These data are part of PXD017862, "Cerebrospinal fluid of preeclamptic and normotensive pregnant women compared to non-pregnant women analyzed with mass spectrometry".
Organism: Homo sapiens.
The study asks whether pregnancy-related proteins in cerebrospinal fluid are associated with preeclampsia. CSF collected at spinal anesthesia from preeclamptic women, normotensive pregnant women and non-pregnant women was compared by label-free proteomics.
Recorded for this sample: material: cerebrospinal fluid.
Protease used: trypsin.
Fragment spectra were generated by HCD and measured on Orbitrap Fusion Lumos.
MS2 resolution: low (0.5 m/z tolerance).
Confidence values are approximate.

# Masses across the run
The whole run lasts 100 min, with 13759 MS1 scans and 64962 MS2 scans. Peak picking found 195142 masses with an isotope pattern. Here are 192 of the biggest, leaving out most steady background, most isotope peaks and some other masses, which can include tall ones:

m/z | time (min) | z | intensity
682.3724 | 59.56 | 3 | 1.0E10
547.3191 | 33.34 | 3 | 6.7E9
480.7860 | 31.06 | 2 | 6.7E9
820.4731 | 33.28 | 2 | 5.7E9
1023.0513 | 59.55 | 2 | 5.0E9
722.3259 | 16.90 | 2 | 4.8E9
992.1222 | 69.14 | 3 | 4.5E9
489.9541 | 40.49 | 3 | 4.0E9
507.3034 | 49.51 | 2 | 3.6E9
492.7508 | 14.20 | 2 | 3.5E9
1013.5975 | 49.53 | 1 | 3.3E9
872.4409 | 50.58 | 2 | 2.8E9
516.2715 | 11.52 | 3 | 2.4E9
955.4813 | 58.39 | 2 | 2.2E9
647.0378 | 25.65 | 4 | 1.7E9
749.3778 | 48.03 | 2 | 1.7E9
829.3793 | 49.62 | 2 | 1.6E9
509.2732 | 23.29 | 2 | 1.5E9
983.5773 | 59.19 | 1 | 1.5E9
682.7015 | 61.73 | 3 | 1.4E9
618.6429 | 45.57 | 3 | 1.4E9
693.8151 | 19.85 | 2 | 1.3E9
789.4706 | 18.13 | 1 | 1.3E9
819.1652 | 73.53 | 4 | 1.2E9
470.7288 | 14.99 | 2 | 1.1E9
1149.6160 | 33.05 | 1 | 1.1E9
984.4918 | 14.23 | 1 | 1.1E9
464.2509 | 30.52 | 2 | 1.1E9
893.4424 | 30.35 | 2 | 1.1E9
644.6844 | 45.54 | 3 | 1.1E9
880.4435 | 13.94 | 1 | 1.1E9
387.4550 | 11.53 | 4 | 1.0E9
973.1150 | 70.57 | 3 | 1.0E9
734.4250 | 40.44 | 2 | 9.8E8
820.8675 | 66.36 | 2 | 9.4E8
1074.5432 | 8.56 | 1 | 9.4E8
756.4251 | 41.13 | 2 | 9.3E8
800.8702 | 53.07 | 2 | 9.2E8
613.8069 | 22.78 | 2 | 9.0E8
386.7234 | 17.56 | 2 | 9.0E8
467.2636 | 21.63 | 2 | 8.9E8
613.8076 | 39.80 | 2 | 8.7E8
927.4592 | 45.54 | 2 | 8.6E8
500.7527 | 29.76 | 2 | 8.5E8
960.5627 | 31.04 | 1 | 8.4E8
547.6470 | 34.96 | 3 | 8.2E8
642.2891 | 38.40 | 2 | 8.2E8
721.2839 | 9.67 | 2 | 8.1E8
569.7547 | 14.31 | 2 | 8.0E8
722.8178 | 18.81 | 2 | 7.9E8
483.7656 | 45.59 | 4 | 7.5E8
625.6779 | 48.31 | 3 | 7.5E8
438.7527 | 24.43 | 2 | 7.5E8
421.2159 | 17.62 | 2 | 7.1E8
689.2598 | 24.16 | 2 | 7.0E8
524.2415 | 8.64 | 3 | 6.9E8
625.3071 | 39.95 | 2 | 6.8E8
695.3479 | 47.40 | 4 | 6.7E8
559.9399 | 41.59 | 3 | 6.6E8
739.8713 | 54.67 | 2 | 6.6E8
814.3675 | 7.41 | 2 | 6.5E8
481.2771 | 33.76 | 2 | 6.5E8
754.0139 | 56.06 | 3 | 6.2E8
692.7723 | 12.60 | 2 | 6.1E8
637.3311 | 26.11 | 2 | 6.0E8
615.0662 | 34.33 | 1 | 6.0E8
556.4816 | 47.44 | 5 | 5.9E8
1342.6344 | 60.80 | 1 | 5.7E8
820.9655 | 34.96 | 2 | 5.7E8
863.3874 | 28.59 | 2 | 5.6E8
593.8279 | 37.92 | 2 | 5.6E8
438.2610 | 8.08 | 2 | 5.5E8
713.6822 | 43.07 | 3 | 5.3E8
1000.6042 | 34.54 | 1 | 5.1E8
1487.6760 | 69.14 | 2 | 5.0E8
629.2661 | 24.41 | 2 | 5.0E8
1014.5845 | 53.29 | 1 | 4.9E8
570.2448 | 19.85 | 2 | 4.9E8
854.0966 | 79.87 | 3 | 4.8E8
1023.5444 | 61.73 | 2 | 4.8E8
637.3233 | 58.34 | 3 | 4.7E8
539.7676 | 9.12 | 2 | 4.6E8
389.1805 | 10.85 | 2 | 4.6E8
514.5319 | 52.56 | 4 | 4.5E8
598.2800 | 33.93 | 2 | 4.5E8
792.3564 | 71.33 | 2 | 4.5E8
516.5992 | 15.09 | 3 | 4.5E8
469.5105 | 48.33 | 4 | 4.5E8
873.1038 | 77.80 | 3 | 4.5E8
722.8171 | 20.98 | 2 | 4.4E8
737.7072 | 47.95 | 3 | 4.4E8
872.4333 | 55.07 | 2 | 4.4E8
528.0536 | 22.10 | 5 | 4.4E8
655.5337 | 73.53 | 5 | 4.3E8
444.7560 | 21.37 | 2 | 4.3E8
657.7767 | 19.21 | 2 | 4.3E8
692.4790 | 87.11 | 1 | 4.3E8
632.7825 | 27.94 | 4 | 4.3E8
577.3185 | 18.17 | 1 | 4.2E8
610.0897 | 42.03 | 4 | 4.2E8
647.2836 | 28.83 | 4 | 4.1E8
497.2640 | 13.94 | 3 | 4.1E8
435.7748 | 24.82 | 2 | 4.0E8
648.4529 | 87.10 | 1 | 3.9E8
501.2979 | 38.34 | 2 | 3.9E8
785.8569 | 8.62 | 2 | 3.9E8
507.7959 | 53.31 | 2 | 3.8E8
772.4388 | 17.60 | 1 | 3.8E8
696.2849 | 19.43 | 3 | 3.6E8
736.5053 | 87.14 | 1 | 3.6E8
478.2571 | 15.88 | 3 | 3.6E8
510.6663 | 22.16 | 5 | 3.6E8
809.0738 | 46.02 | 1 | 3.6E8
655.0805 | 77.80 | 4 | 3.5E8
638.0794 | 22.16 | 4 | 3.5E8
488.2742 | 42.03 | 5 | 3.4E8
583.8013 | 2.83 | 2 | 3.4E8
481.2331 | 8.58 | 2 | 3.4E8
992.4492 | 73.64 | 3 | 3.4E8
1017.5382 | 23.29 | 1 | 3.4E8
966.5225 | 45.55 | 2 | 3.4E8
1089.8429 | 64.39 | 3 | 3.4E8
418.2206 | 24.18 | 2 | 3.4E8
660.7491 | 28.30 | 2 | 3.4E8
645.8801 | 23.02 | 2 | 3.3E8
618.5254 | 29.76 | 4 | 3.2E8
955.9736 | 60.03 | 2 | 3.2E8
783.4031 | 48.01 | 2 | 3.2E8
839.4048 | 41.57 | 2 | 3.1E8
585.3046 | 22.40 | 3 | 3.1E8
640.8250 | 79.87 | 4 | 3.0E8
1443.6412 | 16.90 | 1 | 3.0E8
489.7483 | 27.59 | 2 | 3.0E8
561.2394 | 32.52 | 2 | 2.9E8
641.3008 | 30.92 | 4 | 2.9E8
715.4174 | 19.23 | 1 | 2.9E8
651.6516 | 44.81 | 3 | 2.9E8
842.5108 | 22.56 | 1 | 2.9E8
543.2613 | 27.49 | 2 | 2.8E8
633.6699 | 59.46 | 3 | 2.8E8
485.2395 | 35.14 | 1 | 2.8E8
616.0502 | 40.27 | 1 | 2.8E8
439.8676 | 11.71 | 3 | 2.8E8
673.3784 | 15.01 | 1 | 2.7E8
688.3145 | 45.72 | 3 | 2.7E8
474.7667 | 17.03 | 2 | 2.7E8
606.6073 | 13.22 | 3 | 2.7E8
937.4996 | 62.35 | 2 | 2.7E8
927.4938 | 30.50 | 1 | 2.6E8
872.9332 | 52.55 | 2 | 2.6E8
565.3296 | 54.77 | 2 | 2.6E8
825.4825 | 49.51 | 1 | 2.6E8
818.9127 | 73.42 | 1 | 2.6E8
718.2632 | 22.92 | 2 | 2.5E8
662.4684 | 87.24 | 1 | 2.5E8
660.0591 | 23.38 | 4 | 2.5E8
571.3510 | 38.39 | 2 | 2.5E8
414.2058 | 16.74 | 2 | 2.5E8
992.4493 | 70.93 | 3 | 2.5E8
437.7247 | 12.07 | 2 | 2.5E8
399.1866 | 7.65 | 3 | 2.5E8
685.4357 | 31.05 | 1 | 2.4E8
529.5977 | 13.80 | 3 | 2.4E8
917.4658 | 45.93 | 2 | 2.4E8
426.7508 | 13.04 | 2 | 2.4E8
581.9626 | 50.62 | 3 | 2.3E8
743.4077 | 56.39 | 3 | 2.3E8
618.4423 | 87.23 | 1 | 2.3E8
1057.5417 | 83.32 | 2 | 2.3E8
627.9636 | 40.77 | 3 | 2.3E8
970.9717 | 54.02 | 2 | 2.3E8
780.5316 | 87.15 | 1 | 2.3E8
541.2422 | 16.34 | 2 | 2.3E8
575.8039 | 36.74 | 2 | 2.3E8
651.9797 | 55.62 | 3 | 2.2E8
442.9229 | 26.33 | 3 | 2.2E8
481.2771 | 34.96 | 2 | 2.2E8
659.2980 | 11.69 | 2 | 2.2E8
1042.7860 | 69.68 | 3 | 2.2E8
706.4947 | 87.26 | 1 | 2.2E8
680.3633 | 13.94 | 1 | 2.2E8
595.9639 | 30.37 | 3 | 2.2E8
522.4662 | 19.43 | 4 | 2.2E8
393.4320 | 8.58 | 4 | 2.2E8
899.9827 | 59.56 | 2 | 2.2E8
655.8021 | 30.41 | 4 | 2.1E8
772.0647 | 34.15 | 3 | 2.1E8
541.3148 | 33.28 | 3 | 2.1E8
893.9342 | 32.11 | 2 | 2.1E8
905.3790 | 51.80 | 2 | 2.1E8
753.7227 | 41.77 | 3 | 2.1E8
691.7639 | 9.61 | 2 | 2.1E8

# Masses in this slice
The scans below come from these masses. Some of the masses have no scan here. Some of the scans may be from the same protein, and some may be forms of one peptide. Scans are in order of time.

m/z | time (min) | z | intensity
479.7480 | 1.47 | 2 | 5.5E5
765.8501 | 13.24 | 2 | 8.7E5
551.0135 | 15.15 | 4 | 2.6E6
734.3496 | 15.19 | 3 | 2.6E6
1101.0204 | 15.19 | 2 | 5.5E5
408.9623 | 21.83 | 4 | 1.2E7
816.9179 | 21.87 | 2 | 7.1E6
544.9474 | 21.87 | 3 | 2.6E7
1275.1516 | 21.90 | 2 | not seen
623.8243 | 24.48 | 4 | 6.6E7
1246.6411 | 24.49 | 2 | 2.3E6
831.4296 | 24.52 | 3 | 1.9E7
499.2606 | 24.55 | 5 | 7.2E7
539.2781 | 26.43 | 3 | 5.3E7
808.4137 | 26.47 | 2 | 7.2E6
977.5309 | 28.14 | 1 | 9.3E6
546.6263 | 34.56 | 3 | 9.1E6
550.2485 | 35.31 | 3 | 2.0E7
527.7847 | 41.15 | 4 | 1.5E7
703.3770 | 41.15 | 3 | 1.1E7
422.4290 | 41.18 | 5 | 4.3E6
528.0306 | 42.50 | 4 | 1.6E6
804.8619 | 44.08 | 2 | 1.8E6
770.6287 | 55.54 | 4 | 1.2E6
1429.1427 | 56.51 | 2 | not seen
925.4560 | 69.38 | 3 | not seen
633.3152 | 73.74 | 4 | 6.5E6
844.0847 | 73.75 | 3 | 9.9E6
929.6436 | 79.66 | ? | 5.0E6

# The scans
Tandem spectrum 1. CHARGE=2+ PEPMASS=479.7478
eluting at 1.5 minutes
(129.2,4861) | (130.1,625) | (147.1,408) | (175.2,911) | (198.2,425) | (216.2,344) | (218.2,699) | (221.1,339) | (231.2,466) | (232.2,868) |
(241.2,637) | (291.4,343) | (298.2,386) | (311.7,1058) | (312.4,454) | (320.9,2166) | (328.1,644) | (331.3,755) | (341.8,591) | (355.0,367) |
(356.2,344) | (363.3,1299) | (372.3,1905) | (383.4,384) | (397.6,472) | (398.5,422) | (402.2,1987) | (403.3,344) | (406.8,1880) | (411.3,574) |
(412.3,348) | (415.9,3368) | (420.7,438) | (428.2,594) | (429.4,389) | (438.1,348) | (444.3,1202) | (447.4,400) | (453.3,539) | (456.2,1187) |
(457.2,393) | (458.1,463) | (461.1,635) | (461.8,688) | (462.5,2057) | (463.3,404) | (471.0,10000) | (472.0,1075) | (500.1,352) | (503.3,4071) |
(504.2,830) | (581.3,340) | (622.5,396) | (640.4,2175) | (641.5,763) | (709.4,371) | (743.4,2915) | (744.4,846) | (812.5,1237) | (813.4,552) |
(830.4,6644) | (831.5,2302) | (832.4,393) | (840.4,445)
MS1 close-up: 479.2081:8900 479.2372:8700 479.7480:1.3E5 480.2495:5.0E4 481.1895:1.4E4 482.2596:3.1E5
Best match: KSCHTAVGR
Confidence in the match: firm
Fragment matches: [(175.2, "y1"), (198.2, "b2-18"), (216.2, "b2"), (232.2, "y2"), (311.7, "y6-18(2+)"), (320.9, "y6(2+)"), (331.3, "y3"), (363.3, "y7-18(2+)"), (372.3, "y7(2+)"), (402.2, "y4"), (403.3, "y4 isotope"), (406.8, "y8-18(2+)"), (415.9, "y8(2+)"), (428.2, "a4"), (456.2, "b4"), (457.2, "b4 isotope"), (471.0, "p-18(2+)"), (503.3, "y5"), (504.2, "y5 isotope"), (622.5, "y6-18"), (640.4, "y6"), (641.5, "y6 isotope"), (709.4, "b7-18"), (743.4, "y7"), (744.4, "y7 isotope"), (812.5, "y8-18"), (830.4, "y8"), (831.5, "y8 isotope")]

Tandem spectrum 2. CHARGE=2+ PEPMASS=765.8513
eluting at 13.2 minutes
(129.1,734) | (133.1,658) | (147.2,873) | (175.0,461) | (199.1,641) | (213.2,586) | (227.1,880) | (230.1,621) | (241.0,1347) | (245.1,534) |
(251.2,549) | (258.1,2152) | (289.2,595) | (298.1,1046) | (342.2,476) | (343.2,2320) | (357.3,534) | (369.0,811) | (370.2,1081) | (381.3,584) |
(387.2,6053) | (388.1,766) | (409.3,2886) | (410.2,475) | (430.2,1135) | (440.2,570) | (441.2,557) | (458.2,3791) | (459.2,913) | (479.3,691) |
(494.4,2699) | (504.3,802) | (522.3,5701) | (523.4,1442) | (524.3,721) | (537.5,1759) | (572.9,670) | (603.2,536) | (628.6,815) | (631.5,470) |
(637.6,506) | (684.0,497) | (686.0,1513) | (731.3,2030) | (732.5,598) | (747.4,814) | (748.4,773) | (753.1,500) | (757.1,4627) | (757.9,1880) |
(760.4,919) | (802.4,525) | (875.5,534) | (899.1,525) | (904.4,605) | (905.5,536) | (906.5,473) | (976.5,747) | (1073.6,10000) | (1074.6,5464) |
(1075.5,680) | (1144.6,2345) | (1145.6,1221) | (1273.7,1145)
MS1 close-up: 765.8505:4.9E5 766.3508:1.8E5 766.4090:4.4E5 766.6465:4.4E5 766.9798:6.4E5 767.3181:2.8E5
Best match: C[Carbamidomethyl]PEAPTDEC[Carbamidomethyl]KPVK
Confidence in the match: firm
Fragment matches: [(129.1, "y1-18"), (133.1, "a1"), (147.2, "y1"), (230.1, "a2"), (241.0, "b2-17"), (258.1, "b2"), (343.2, "y3"), (369.0, "b3-18"), (370.2, "b3-17"), (387.2, "b3"), (388.1, "b3 isotope"), (430.2, "a4"), (440.2, "b4-18"), (458.2, "b4"), (459.2, "b4 isotope"), (537.5, "y9(2+)"), (572.9, "y10(2+)"), (631.5, "y5"), (686.0, "y12(2+)"), (757.1, "p-18(2+)"), (760.4, "y6"), (875.5, "y7"), (976.5, "y8"), (1073.6, "y9"), (1074.6, "y9 isotope"), (1144.6, "y10"), (1145.6, "y10 isotope"), (1273.7, "y11")]

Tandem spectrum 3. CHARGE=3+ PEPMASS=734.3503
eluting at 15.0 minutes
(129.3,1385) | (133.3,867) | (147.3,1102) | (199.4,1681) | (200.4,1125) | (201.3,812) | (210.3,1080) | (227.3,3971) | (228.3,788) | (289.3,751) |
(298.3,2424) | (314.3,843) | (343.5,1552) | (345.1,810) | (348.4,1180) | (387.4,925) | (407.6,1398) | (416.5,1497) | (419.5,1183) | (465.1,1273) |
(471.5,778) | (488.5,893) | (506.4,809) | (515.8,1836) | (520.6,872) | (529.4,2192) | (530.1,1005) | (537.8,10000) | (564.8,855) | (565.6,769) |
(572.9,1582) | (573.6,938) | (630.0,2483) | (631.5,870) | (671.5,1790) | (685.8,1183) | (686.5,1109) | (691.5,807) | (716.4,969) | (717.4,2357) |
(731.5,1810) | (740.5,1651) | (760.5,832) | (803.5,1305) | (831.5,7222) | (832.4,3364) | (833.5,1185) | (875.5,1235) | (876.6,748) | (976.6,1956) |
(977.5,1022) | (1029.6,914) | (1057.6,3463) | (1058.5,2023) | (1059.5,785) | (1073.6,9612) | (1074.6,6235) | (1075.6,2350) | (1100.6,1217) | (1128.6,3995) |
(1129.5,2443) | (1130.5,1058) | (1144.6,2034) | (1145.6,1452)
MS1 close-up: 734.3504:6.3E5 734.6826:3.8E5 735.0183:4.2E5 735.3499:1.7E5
Against scan 2, the neutral mass is about 670.34 Da heavier. Recurring here: that scan's y1, y5, y6, y7, y8, y9, y10 and y10(2+). Shifted by that mass: scan 2's b3 to 1057.6 (b9 here), b4 to 1128.6 (b10 here).
Best match: NLREGTC[Carbamidomethyl]PEAPTDEC[Carbamidomethyl]KPVK
Confidence in the match: firm
Fragment matches: [(147.3, "y1"), (210.3, "b2-18"), (416.5, "b7(2+)"), (471.5, "y4"), (529.4, "b9(2+)"), (564.8, "b10(2+)"), (572.9, "y10(2+)"), (631.5, "y5"), (671.5, "b6"), (685.8, "y12(2+) or b18(3+)"), (760.5, "y6"), (803.5, "a7"), (831.5, "b7"), (832.4, "b7 isotope"), (875.5, "y7"), (876.6, "y7 isotope"), (976.6, "y8"), (977.5, "y8 isotope"), (1057.6, "b9"), (1058.5, "b9 isotope"), (1073.6, "y9"), (1074.6, "y9 isotope"), (1128.6, "b10"), (1129.5, "b10 isotope"), (1144.6, "y10"), (1145.6, "y10 isotope")]

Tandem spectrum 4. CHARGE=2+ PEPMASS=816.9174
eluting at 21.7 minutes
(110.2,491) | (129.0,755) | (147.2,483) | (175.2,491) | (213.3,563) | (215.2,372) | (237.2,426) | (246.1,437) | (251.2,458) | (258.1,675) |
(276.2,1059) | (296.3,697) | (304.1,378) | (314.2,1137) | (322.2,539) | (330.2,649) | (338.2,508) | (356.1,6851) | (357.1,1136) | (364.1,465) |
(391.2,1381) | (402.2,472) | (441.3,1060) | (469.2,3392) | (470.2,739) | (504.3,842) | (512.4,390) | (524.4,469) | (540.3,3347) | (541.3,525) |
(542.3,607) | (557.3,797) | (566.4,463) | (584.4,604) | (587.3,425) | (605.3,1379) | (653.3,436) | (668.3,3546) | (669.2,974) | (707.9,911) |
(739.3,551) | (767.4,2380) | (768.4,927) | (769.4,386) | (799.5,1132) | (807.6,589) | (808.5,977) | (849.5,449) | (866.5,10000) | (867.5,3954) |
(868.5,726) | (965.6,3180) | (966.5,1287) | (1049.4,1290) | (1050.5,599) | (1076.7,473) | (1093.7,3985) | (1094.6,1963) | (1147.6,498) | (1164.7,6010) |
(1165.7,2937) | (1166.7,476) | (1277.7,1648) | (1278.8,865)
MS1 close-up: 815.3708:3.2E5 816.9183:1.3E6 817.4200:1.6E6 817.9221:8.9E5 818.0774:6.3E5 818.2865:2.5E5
Best match: DCHLAQVPSHTVVAR
Confidence in the match: firm
Fragment matches: [(110.2, "H immonium"), (175.2, "y1"), (246.1, "y2"), (338.2, "b3-18"), (356.1, "b3"), (357.1, "b3 isotope"), (441.3, "a4"), (469.2, "b4"), (470.2, "b4 isotope"), (512.4, "a5"), (540.3, "b5"), (541.3, "b5 isotope"), (668.3, "b6"), (669.2, "b6 isotope"), (707.9, "y13(2+)"), (767.4, "b7"), (768.4, "b7 isotope"), (849.5, "y8-17"), (866.5, "y8"), (867.5, "y8 isotope"), (965.6, "y9"), (966.5, "y9 isotope"), (1093.7, "y10"), (1094.6, "y10 isotope"), (1147.6, "y11-17"), (1164.7, "y11"), (1165.7, "y11 isotope"), (1277.7, "y12"), (1278.8, "y12 isotope")]

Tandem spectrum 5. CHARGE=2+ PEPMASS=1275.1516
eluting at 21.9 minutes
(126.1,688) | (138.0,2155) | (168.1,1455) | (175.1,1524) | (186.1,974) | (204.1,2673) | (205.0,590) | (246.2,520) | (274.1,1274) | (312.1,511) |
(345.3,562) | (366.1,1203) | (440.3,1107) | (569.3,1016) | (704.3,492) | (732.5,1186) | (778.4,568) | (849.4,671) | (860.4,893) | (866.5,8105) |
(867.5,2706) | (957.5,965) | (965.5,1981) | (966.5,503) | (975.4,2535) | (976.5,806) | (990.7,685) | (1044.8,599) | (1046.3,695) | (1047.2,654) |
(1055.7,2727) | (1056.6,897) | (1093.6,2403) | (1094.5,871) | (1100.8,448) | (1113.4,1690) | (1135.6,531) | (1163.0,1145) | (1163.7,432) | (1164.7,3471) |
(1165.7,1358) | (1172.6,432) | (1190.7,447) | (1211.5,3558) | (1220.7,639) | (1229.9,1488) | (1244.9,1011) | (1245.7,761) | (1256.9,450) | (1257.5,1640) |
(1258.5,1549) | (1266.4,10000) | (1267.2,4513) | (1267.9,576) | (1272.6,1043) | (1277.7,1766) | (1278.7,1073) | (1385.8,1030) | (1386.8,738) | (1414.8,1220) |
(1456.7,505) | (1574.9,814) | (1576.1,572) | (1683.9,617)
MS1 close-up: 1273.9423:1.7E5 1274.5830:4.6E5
Against scan 4, this peptide measures about 916.47 Da heavier. Shared peaks include that scan's y1, y2, y8, y9, y10, y11 and y12. Moved by the same mass: that scan's b3 to 1272.6 (b10 here), b4 to 1385.8 (b11 here), b5 to 1456.7 (b12 here), b7 to 1683.9 (b14 here).
Best match: KPVDEYKDC[Carbamidomethyl]HLAQVPSHTVVAR
Confidence in the match: firm
Fragment matches: [(175.1, "y1"), (246.2, "y2"), (345.3, "y3"), (440.3, "b4"), (569.3, "b5"), (704.3, "a6"), (732.5, "b6"), (849.4, "y8-17"), (860.4, "b7"), (866.5, "y8"), (867.5, "y8 isotope"), (957.5, "b8-18"), (965.5, "y9"), (966.5, "y9 isotope"), (975.4, "b8"), (976.5, "b8 isotope"), (1055.7, "y18(2+)"), (1093.6, "y10"), (1094.5, "y10 isotope"), (1135.6, "b9"), (1164.7, "y11"), (1165.7, "y11 isotope"), (1211.5, "y21(2+)"), (1266.4, "p-18(2+)"), (1272.6, "b10"), (1277.7, "y12"), (1278.7, "y12 isotope"), (1385.8, "b11"), (1386.8, "b11 isotope"), (1414.8, "y13"), (1456.7, "b12"), (1574.9, "y14"), (1683.9, "b14")]

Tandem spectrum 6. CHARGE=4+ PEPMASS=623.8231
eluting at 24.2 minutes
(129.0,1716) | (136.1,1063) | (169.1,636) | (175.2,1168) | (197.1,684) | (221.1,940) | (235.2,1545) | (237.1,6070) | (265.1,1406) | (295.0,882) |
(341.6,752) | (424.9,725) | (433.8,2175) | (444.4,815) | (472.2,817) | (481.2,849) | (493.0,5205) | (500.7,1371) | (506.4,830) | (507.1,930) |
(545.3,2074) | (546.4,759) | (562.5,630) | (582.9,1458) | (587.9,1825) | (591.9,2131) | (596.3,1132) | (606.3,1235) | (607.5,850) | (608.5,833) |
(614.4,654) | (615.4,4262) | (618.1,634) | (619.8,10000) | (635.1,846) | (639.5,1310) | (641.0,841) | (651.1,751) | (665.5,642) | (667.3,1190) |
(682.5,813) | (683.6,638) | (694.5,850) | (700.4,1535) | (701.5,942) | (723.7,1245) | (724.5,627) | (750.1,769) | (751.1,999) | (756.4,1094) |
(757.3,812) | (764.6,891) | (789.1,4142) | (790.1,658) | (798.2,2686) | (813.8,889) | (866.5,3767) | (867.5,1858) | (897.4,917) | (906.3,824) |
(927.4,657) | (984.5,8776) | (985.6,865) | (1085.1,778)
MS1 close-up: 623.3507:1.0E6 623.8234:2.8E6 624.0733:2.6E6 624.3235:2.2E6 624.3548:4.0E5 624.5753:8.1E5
Best match: KPVDEYKDCHLAQVPSHTVVAR
Confidence in the match: firm
Fragment matches: [(136.1, "Y immonium"), (175.2, "y1"), (341.6, "y6(2+)"), (433.8, "y8(2+)"), (444.4, "y4"), (545.3, "y5"), (546.4, "y5 isotope"), (582.9, "y11(2+)"), (587.9, "y16(3+)"), (639.5, "y12(2+)"), (682.5, "y6"), (700.4, "b12(2+)"), (723.7, "y19(3+)"), (764.6, "b13(2+)"), (789.1, "y21(3+)"), (813.8, "b14(2+)"), (866.5, "y8"), (867.5, "y8 isotope"), (906.3, "b16(2+)")]

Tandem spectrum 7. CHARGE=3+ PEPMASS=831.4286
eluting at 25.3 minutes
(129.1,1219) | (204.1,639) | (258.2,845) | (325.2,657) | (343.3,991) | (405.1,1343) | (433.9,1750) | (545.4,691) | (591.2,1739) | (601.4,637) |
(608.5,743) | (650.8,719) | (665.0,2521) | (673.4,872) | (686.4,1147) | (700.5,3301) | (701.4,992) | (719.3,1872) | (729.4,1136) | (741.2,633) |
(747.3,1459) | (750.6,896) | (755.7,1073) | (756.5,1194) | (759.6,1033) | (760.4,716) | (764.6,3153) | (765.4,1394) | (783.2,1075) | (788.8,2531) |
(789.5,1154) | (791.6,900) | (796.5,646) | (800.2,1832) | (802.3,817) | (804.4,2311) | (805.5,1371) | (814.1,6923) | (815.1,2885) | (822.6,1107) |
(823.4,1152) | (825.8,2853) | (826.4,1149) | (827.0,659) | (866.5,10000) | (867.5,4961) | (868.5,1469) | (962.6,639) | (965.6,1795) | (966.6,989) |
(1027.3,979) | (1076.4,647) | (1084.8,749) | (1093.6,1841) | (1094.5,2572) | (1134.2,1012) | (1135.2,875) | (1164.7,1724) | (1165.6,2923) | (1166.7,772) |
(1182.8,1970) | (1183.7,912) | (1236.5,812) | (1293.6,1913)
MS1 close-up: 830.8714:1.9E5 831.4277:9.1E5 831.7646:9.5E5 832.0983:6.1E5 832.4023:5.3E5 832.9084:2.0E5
The same neutral mass as scan 6, at another charge. The peaks in common include scan 6's b12(2+), b13(2+), b14(2+), y5, y8 and y8(2+).
Best match: KPVDEYKDCHLAQVPSHTVVAR
Confidence in the match: firm
Fragment matches: [(325.2, "b3"), (433.9, "y8(2+)"), (545.4, "y5"), (608.5, "b10(2+)"), (665.0, "b11(2+)"), (700.5, "b12(2+)"), (750.6, "y14-18(2+) or y20-18(3+)"), (759.6, "y14(2+)"), (764.6, "b13(2+)"), (814.1, "b14(2+)"), (825.8, "p-18(3+)"), (866.5, "y8"), (867.5, "y8 isotope"), (962.6, "y17(2+)"), (965.6, "y9"), (966.6, "y9 isotope"), (1027.3, "y18(2+)"), (1084.8, "y19(2+)"), (1093.6, "y10"), (1134.2, "y20(2+)"), (1164.7, "y11"), (1182.8, "y21(2+)")]

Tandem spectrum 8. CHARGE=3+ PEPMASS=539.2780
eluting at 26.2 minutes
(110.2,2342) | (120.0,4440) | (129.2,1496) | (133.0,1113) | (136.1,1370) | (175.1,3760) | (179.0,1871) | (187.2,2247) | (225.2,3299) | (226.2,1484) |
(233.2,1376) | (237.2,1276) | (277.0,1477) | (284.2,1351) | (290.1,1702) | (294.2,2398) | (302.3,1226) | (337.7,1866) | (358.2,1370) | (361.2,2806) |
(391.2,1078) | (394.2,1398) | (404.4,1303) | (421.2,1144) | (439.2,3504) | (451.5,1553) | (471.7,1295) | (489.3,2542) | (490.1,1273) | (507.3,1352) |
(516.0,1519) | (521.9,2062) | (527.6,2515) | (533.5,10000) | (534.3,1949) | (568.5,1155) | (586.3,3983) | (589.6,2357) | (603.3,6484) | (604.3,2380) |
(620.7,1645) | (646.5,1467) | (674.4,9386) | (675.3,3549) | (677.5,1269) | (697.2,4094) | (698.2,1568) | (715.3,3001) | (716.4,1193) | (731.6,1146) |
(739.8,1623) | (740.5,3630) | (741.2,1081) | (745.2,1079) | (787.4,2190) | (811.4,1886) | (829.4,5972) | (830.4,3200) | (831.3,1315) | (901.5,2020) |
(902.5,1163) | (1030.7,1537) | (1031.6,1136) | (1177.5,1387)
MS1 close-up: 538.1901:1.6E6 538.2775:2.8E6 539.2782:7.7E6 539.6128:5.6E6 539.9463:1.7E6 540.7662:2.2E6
Best match: HSTIFENLANKADR
Confidence in the match: firm
Fragment matches: [(120.0, "F immonium"), (175.1, "y1"), (225.2, "b2"), (290.1, "y2"), (302.3, "y5(2+)"), (337.7, "y6(2+)"), (358.2, "b6(2+)"), (361.2, "y3"), (394.2, "y7(2+)"), (421.2, "b4-18"), (439.2, "b4"), (451.5, "y8(2+)"), (471.7, "b8(2+)"), (489.3, "y4"), (516.0, "y9(2+)"), (533.5, "p-18(3+)"), (586.3, "b5"), (589.6, "y10(2+)"), (603.3, "y5"), (604.3, "y5 isotope"), (674.4, "y6"), (675.3, "y6 isotope"), (715.3, "b6"), (716.4, "b6 isotope"), (739.8, "y13(2+)"), (787.4, "y7"), (811.4, "b7-18"), (829.4, "b7"), (830.4, "b7 isotope"), (901.5, "y8"), (902.5, "y8 isotope"), (1030.7, "y9"), (1031.6, "y9 isotope"), (1177.5, "y10")]

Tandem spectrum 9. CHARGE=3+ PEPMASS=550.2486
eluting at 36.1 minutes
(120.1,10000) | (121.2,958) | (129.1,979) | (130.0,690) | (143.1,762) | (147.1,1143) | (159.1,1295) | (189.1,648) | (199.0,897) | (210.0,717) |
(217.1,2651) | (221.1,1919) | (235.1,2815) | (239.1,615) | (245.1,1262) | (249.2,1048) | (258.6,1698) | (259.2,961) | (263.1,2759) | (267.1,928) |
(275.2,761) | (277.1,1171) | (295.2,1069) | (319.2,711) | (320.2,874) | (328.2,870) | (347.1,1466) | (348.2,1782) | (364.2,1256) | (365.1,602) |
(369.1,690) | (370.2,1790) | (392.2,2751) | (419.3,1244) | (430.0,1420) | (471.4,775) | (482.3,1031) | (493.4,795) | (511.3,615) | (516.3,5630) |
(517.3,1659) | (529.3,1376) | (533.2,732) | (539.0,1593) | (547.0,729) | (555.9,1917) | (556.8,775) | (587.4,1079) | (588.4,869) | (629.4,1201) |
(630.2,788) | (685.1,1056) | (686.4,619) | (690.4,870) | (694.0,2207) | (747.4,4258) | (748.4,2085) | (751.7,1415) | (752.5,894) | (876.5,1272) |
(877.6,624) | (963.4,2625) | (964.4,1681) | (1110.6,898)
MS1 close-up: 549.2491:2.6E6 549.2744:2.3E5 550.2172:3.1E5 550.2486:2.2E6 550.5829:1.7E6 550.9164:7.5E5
Best match: FDEFFSEGCAPGSKK
Confidence in the match: firm
Fragment matches: [(120.1, "F immonium"), (129.1, "y1-18"), (147.1, "y1"), (235.1, "a2"), (245.1, "b2-18"), (263.1, "b2"), (275.2, "y2"), (364.2, "a3"), (392.2, "b3"), (419.3, "y4"), (471.4, "b8-18(2+)"), (482.3, "y10(2+)"), (511.3, "a4"), (516.3, "y5"), (517.3, "y5 isotope"), (547.0, "y11-18(2+)"), (555.9, "y11(2+)"), (587.4, "y6"), (629.4, "y12(2+)"), (686.4, "b5"), (690.4, "y7"), (694.0, "y13(2+)"), (747.4, "y8"), (748.4, "y8 isotope"), (751.7, "y14(2+) or b14(2+)"), (876.5, "y9"), (877.6, "y9 isotope"), (963.4, "y10"), (964.4, "y10 isotope"), (1110.6, "y11")]

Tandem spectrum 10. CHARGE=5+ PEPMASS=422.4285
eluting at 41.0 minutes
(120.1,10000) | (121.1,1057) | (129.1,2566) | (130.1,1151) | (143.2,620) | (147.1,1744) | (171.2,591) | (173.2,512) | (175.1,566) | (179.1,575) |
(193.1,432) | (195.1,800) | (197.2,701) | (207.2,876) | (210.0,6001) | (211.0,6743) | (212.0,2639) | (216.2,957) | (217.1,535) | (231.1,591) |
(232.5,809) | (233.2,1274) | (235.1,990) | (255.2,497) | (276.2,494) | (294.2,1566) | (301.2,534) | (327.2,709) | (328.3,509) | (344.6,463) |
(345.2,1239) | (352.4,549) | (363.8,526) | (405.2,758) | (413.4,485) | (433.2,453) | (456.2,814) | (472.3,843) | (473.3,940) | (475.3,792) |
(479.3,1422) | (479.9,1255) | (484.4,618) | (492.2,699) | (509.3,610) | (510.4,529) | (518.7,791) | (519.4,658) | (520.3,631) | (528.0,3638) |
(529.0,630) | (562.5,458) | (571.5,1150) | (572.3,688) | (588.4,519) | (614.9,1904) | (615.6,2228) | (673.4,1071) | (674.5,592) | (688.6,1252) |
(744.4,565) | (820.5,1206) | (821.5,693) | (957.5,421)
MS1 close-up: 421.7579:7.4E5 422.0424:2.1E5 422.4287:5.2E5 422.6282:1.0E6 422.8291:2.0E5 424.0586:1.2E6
Best match: SKEFQLFSSPHGKDLLFK
Confidence in the match: firm
Fragment matches: [(120.1, "F immonium"), (129.1, "y1-18"), (147.1, "y1"), (173.2, "b3(2+)"), (216.2, "b2"), (276.2, "y2-18"), (294.2, "y2"), (327.2, "b3-18"), (345.2, "b3"), (479.3, "y8(2+)"), (484.4, "b8(2+)"), (492.2, "b4"), (528.0, "y9(2+) or b9(2+)"), (571.5, "y10(2+)"), (614.9, "y11(2+)"), (673.4, "b12(2+)"), (688.6, "y12(2+)"), (820.5, "y7"), (821.5, "y7 isotope"), (957.5, "y8")]

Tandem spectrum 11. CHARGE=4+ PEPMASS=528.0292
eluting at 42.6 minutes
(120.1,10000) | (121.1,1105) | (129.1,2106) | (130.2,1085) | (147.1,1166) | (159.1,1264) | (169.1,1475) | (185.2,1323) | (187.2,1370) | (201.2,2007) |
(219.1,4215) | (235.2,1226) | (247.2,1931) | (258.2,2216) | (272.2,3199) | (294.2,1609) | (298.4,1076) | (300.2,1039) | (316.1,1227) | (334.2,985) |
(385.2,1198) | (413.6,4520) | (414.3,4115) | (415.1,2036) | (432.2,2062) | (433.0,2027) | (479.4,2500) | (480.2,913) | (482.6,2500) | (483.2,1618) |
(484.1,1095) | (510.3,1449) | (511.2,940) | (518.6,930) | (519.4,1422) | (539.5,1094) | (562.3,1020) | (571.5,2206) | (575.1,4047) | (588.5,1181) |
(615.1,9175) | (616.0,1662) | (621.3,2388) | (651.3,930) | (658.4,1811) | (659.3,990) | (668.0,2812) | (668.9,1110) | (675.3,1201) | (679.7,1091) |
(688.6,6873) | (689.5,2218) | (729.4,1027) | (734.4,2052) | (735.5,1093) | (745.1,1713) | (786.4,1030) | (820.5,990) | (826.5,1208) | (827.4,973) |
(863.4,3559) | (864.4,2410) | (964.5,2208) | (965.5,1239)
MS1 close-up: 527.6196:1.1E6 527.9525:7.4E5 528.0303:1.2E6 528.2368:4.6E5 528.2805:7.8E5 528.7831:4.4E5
Against scan 10, the neutral mass is about 0.98 Da heavier. Shared peaks include that scan's y1, y2, y7, y8(2+), y10(2+), y11(2+) and y12(2+).
Best match: SKEFQ[Deamidated]LFSSPHGKDLLFK
Confidence in the match: fair
Fragment matches: [(120.1, "F immonium"), (129.1, "y1-18"), (147.1, "y1"), (294.2, "y2"), (479.4, "y8(2+)"), (571.5, "y10(2+)"), (615.1, "y11(2+)"), (621.3, "b5"), (688.6, "y12(2+)"), (734.4, "b6"), (735.5, "b6 isotope"), (745.1, "y13(2+)"), (820.5, "y7"), (863.4, "b7-18"), (864.4, "b7-18 isotope")]

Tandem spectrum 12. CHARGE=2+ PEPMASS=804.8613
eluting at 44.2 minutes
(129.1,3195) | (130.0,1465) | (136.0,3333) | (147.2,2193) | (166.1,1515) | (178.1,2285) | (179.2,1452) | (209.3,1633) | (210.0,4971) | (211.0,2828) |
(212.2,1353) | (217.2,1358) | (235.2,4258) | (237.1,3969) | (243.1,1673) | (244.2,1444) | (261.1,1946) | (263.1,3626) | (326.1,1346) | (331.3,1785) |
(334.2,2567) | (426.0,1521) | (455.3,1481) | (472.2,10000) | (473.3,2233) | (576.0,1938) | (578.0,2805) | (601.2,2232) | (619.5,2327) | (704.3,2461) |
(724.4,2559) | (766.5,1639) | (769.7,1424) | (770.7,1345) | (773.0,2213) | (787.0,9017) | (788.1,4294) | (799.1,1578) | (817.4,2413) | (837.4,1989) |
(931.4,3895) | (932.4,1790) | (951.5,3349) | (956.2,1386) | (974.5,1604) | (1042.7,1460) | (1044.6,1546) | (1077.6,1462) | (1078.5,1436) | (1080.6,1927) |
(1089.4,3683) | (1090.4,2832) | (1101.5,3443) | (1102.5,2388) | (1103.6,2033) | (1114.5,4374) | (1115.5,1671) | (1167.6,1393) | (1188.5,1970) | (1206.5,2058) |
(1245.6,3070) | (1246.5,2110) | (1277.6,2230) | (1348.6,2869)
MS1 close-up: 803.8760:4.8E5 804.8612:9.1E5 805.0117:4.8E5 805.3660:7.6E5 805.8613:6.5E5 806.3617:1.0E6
Best match: LCM[Oxidation]GSGLNLCEPNNK
Confidence in the match: firm
Fragment matches: [(129.1, "y1-18"), (147.2, "y1"), (217.2, "b2"), (243.1, "y2-18"), (261.1, "y2"), (455.3, "y4-17"), (472.2, "y4"), (473.3, "y4 isotope"), (601.2, "y5"), (704.3, "y6"), (817.4, "y7"), (931.4, "y8"), (932.4, "y8 isotope"), (1044.6, "y9"), (1101.5, "y10"), (1102.5, "y10 isotope"), (1188.5, "y11"), (1206.5, "a12"), (1245.6, "y12"), (1246.5, "y12 isotope"), (1348.6, "b13")]

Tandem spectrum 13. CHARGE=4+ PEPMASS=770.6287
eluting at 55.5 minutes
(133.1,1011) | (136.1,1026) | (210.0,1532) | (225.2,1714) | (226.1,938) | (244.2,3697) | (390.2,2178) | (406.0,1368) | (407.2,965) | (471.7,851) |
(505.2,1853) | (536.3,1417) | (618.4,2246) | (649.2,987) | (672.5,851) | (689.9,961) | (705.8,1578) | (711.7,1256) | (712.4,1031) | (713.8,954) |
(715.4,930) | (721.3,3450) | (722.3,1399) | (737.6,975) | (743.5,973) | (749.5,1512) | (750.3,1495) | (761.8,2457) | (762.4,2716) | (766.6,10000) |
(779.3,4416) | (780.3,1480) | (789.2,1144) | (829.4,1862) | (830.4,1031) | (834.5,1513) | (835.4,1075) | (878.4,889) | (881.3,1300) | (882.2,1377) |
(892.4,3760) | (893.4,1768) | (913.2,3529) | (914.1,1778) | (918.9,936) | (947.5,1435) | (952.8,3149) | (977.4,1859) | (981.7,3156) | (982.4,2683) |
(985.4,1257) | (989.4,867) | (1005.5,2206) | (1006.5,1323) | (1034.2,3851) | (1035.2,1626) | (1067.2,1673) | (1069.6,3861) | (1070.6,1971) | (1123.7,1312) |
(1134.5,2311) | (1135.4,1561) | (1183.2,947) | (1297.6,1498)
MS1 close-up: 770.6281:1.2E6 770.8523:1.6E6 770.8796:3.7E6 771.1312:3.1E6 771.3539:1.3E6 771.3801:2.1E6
Compared with scan 8, this peptide measures about 1463.67 Da heavier. Shared peaks include that scan's b2, b6, b7 and b8(2+). Moved by the same mass, divided by the ion's charge: scan 8's y5(2+) to 1034.2 (y17(2+) here), y6(2+) to 1069.6 (y18(2+) here), y8(2+) to 1183.2 (y20(2+) here).
Best match: HSTIFENLANKADRDQYELLCLDNTR
Confidence in the match: firm
Fragment matches: [(136.1, "Y immonium"), (225.2, "b2"), (390.2, "y3"), (471.7, "b8(2+)"), (505.2, "y4"), (618.4, "y5"), (689.9, "y17(3+)"), (715.4, "b6"), (721.3, "y6"), (722.3, "y6 isotope"), (829.4, "b7"), (830.4, "b7 isotope"), (834.5, "y7"), (881.3, "y22(3+)"), (913.2, "y15(2+)"), (947.5, "y8"), (952.8, "y24(3+)"), (981.7, "y25(3+)"), (1034.2, "y17(2+)"), (1067.2, "b18(2+)"), (1069.6, "y18(2+)"), (1123.7, "b19(2+)"), (1183.2, "y20(2+)")]

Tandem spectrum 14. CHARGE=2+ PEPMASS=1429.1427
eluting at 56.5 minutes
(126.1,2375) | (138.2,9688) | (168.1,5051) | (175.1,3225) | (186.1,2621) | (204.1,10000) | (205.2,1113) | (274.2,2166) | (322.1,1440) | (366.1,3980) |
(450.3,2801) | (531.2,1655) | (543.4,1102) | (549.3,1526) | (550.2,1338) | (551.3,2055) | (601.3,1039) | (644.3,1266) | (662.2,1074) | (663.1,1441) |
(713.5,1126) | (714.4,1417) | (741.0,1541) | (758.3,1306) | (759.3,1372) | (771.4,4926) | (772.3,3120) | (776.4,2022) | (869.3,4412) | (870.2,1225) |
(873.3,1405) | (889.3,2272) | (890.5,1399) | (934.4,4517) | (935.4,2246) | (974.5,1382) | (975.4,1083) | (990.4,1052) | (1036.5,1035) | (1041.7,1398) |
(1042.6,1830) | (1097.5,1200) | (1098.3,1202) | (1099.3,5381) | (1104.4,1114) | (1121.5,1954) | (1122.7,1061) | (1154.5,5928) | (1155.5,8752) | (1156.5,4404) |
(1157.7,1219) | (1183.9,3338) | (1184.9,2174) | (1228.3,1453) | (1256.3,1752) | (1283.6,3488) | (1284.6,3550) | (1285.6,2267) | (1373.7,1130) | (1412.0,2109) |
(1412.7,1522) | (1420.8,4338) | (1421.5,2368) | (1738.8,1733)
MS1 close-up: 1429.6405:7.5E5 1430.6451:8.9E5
Best match: LCMGSGLNLCEPNNKEGYYGYTGAFR
Confidence in the match: firm
Fragment matches: [(175.1, "y1"), (322.1, "y2"), (450.3, "y4"), (531.2, "b6-18"), (549.3, "b6"), (551.3, "y5"), (644.3, "b7-18"), (662.2, "b7"), (714.4, "y6"), (758.3, "b8-18"), (759.3, "b8-17"), (771.4, "y7"), (772.3, "y7 isotope"), (776.4, "b8"), (869.3, "y15(2+)"), (889.3, "b9"), (890.5, "b9 isotope"), (934.4, "y8"), (935.4, "y8 isotope"), (974.5, "b10-18"), (1041.7, "y18(2+)"), (1097.5, "y9"), (1104.4, "b11-17"), (1121.5, "b11"), (1122.7, "b11 isotope"), (1154.5, "y10"), (1155.5, "y20(2+)"), (1183.9, "y21(2+)"), (1283.6, "y11")]

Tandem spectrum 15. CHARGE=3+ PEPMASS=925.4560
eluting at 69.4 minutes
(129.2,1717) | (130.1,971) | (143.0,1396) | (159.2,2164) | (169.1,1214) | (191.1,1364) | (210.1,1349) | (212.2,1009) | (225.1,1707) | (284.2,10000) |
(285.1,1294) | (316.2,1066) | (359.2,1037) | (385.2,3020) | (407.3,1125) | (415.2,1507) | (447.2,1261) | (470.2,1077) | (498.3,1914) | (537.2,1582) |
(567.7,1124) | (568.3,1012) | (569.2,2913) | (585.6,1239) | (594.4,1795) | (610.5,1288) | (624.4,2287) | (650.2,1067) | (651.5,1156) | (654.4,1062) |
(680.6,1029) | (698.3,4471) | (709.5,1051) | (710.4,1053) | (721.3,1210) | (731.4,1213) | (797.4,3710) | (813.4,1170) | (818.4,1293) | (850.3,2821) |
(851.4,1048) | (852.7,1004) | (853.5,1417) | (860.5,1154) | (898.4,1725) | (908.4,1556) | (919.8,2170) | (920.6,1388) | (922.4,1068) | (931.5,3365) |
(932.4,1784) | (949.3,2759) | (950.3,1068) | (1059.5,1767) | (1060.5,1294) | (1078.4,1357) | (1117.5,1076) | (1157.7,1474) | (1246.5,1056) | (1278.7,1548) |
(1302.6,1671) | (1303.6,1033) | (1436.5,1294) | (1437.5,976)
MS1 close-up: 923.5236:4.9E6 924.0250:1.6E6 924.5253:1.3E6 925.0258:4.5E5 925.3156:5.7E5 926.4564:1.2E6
Best match: SMGGKEDLIWELLNQ[Deamidated]AQEHFGKDK
Confidence in the match: tentative
Runners-up: SMGGKEDLIWELLNQAQ[Deamidated]EHFGKDK, speculative; SMGGKEDLIWELLN[Deamidated]QAQEHFGKDK, speculative
Same sequence; the site is what is uncertain.
Fragment matches under the best match: [(129.2, "y1-18"), (159.2, "W immonium"), (191.1, "a2"), (447.2, "y4"), (594.4, "y5"), (680.6, "b12(2+)"), (731.4, "y6"), (818.4, "b8"), (860.5, "y7"), (919.8, "p-18(3+)"), (922.4, "y15(2+)"), (931.5, "b9"), (932.4, "b9 isotope"), (1059.5, "y9"), (1060.5, "y9 isotope"), (1117.5, "b10"), (1157.7, "y19(2+)"), (1246.5, "b11"), (1278.7, "y22(2+)"), (1302.6, "y11"), (1303.6, "y11 isotope")]

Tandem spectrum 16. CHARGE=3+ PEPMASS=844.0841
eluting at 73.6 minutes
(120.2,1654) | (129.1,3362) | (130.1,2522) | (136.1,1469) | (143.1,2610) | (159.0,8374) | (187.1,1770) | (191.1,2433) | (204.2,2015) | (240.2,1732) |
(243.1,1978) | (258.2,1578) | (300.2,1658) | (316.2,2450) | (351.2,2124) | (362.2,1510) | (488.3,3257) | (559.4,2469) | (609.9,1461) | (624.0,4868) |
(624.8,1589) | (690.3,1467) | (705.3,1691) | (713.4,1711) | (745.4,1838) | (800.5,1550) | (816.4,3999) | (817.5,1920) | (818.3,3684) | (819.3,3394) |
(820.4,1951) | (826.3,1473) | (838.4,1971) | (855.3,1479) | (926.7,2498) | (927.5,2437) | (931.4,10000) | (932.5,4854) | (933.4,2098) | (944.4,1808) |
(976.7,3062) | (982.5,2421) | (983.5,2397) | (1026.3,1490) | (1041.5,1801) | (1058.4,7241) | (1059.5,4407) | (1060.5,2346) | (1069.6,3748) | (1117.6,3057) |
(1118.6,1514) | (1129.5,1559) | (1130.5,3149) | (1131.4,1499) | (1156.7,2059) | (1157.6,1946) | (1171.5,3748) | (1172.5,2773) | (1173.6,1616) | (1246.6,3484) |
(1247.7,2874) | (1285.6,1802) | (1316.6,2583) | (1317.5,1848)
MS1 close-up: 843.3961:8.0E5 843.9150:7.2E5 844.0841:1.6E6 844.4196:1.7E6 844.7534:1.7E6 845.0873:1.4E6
Best match: SMGGKEDLIWELLNQAQEHFGK
Confidence in the match: firm
Fragment matches: [(120.2, "F immonium"), (129.1, "y1-18"), (159.0, "W immonium"), (187.1, "y2-17"), (191.1, "a2"), (204.2, "y2"), (258.2, "b3-18"), (351.2, "y3"), (488.3, "y4"), (559.4, "b10(2+)"), (624.0, "b11(2+)"), (705.3, "b7"), (745.4, "y6"), (800.5, "y13(2+)"), (816.4, "y7"), (817.5, "y7 isotope"), (818.3, "b8"), (838.4, "p-18(3+)"), (931.4, "b9"), (932.5, "b9 isotope"), (944.4, "y8"), (1041.5, "y9-17"), (1058.4, "y9"), (1059.5, "y9 isotope"), (1117.6, "b10"), (1118.6, "b10 isotope"), (1156.7, "y20(2+)"), (1171.5, "y10"), (1172.5, "y10 isotope"), (1246.6, "b11"), (1247.7, "b11 isotope")]

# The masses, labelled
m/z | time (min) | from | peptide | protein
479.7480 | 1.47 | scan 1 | KSCHTAVGR | TF
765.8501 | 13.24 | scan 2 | C[Carbamidomethyl]PEAPTDEC[Carbamidomethyl]KPVK | TF
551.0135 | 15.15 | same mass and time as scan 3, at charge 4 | NLREGTC[Carbamidomethyl]PEAPTDEC[Carbamidomethyl]KPVK | TF
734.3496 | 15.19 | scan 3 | NLREGTC[Carbamidomethyl]PEAPTDEC[Carbamidomethyl]KPVK | TF
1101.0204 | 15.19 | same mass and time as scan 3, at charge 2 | NLREGTC[Carbamidomethyl]PEAPTDEC[Carbamidomethyl]KPVK | TF
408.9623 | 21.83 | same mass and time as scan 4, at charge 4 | DCHLAQVPSHTVVAR | TF
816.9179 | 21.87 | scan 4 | DCHLAQVPSHTVVAR | TF
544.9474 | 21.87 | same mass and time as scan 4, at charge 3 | DCHLAQVPSHTVVAR | TF
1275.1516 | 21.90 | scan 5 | KPVDEYKDC[Carbamidomethyl]HLAQVPSHTVVAR | TF
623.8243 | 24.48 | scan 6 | KPVDEYKDCHLAQVPSHTVVAR | TF
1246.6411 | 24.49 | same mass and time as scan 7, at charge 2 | KPVDEYKDCHLAQVPSHTVVAR | TF
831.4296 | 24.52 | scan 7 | KPVDEYKDCHLAQVPSHTVVAR | TF
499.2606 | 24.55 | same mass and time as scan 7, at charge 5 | KPVDEYKDCHLAQVPSHTVVAR | TF
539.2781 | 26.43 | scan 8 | HSTIFENLANKADR | TF
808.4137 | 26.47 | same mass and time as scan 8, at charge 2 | HSTIFENLANKADR | TF
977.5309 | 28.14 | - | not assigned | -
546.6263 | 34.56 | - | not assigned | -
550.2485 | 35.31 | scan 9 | FDEFFSEGCAPGSKK | TF
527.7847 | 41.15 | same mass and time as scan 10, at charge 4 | SKEFQLFSSPHGKDLLFK | TF
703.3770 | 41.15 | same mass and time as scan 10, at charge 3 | SKEFQLFSSPHGKDLLFK | TF
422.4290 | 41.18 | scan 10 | SKEFQLFSSPHGKDLLFK | TF
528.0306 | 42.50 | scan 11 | SKEFQ[Deamidated]LFSSPHGKDLLFK (uncertain) | TF, if the peptide is right
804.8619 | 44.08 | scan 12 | LCM[Oxidation]GSGLNLCEPNNK | TF
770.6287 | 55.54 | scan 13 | HSTIFENLANKADRDQYELLCLDNTR | TF
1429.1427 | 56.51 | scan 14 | LCMGSGLNLCEPNNKEGYYGYTGAFR | TF
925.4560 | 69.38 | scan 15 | SMGGKEDLIWELLNQ[Deamidated]AQEHFGKDK (site uncertain) | TF
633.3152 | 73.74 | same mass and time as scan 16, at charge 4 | SMGGKEDLIWELLNQAQEHFGK | TF
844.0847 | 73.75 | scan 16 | SMGGKEDLIWELLNQAQEHFGK | TF
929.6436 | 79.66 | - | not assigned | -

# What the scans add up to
- Scans 1, 2, 3, 4, 5, 6, 7, 8, 9, 10, 12, 13, 14, 15 and 16: 13 peptides of Serotransferrin (TF, P02787). These scans cover residues 226-315, 344-362, 467-475, 495-509 and 516-541 of its 698 residues. Scan 11 may belong here too.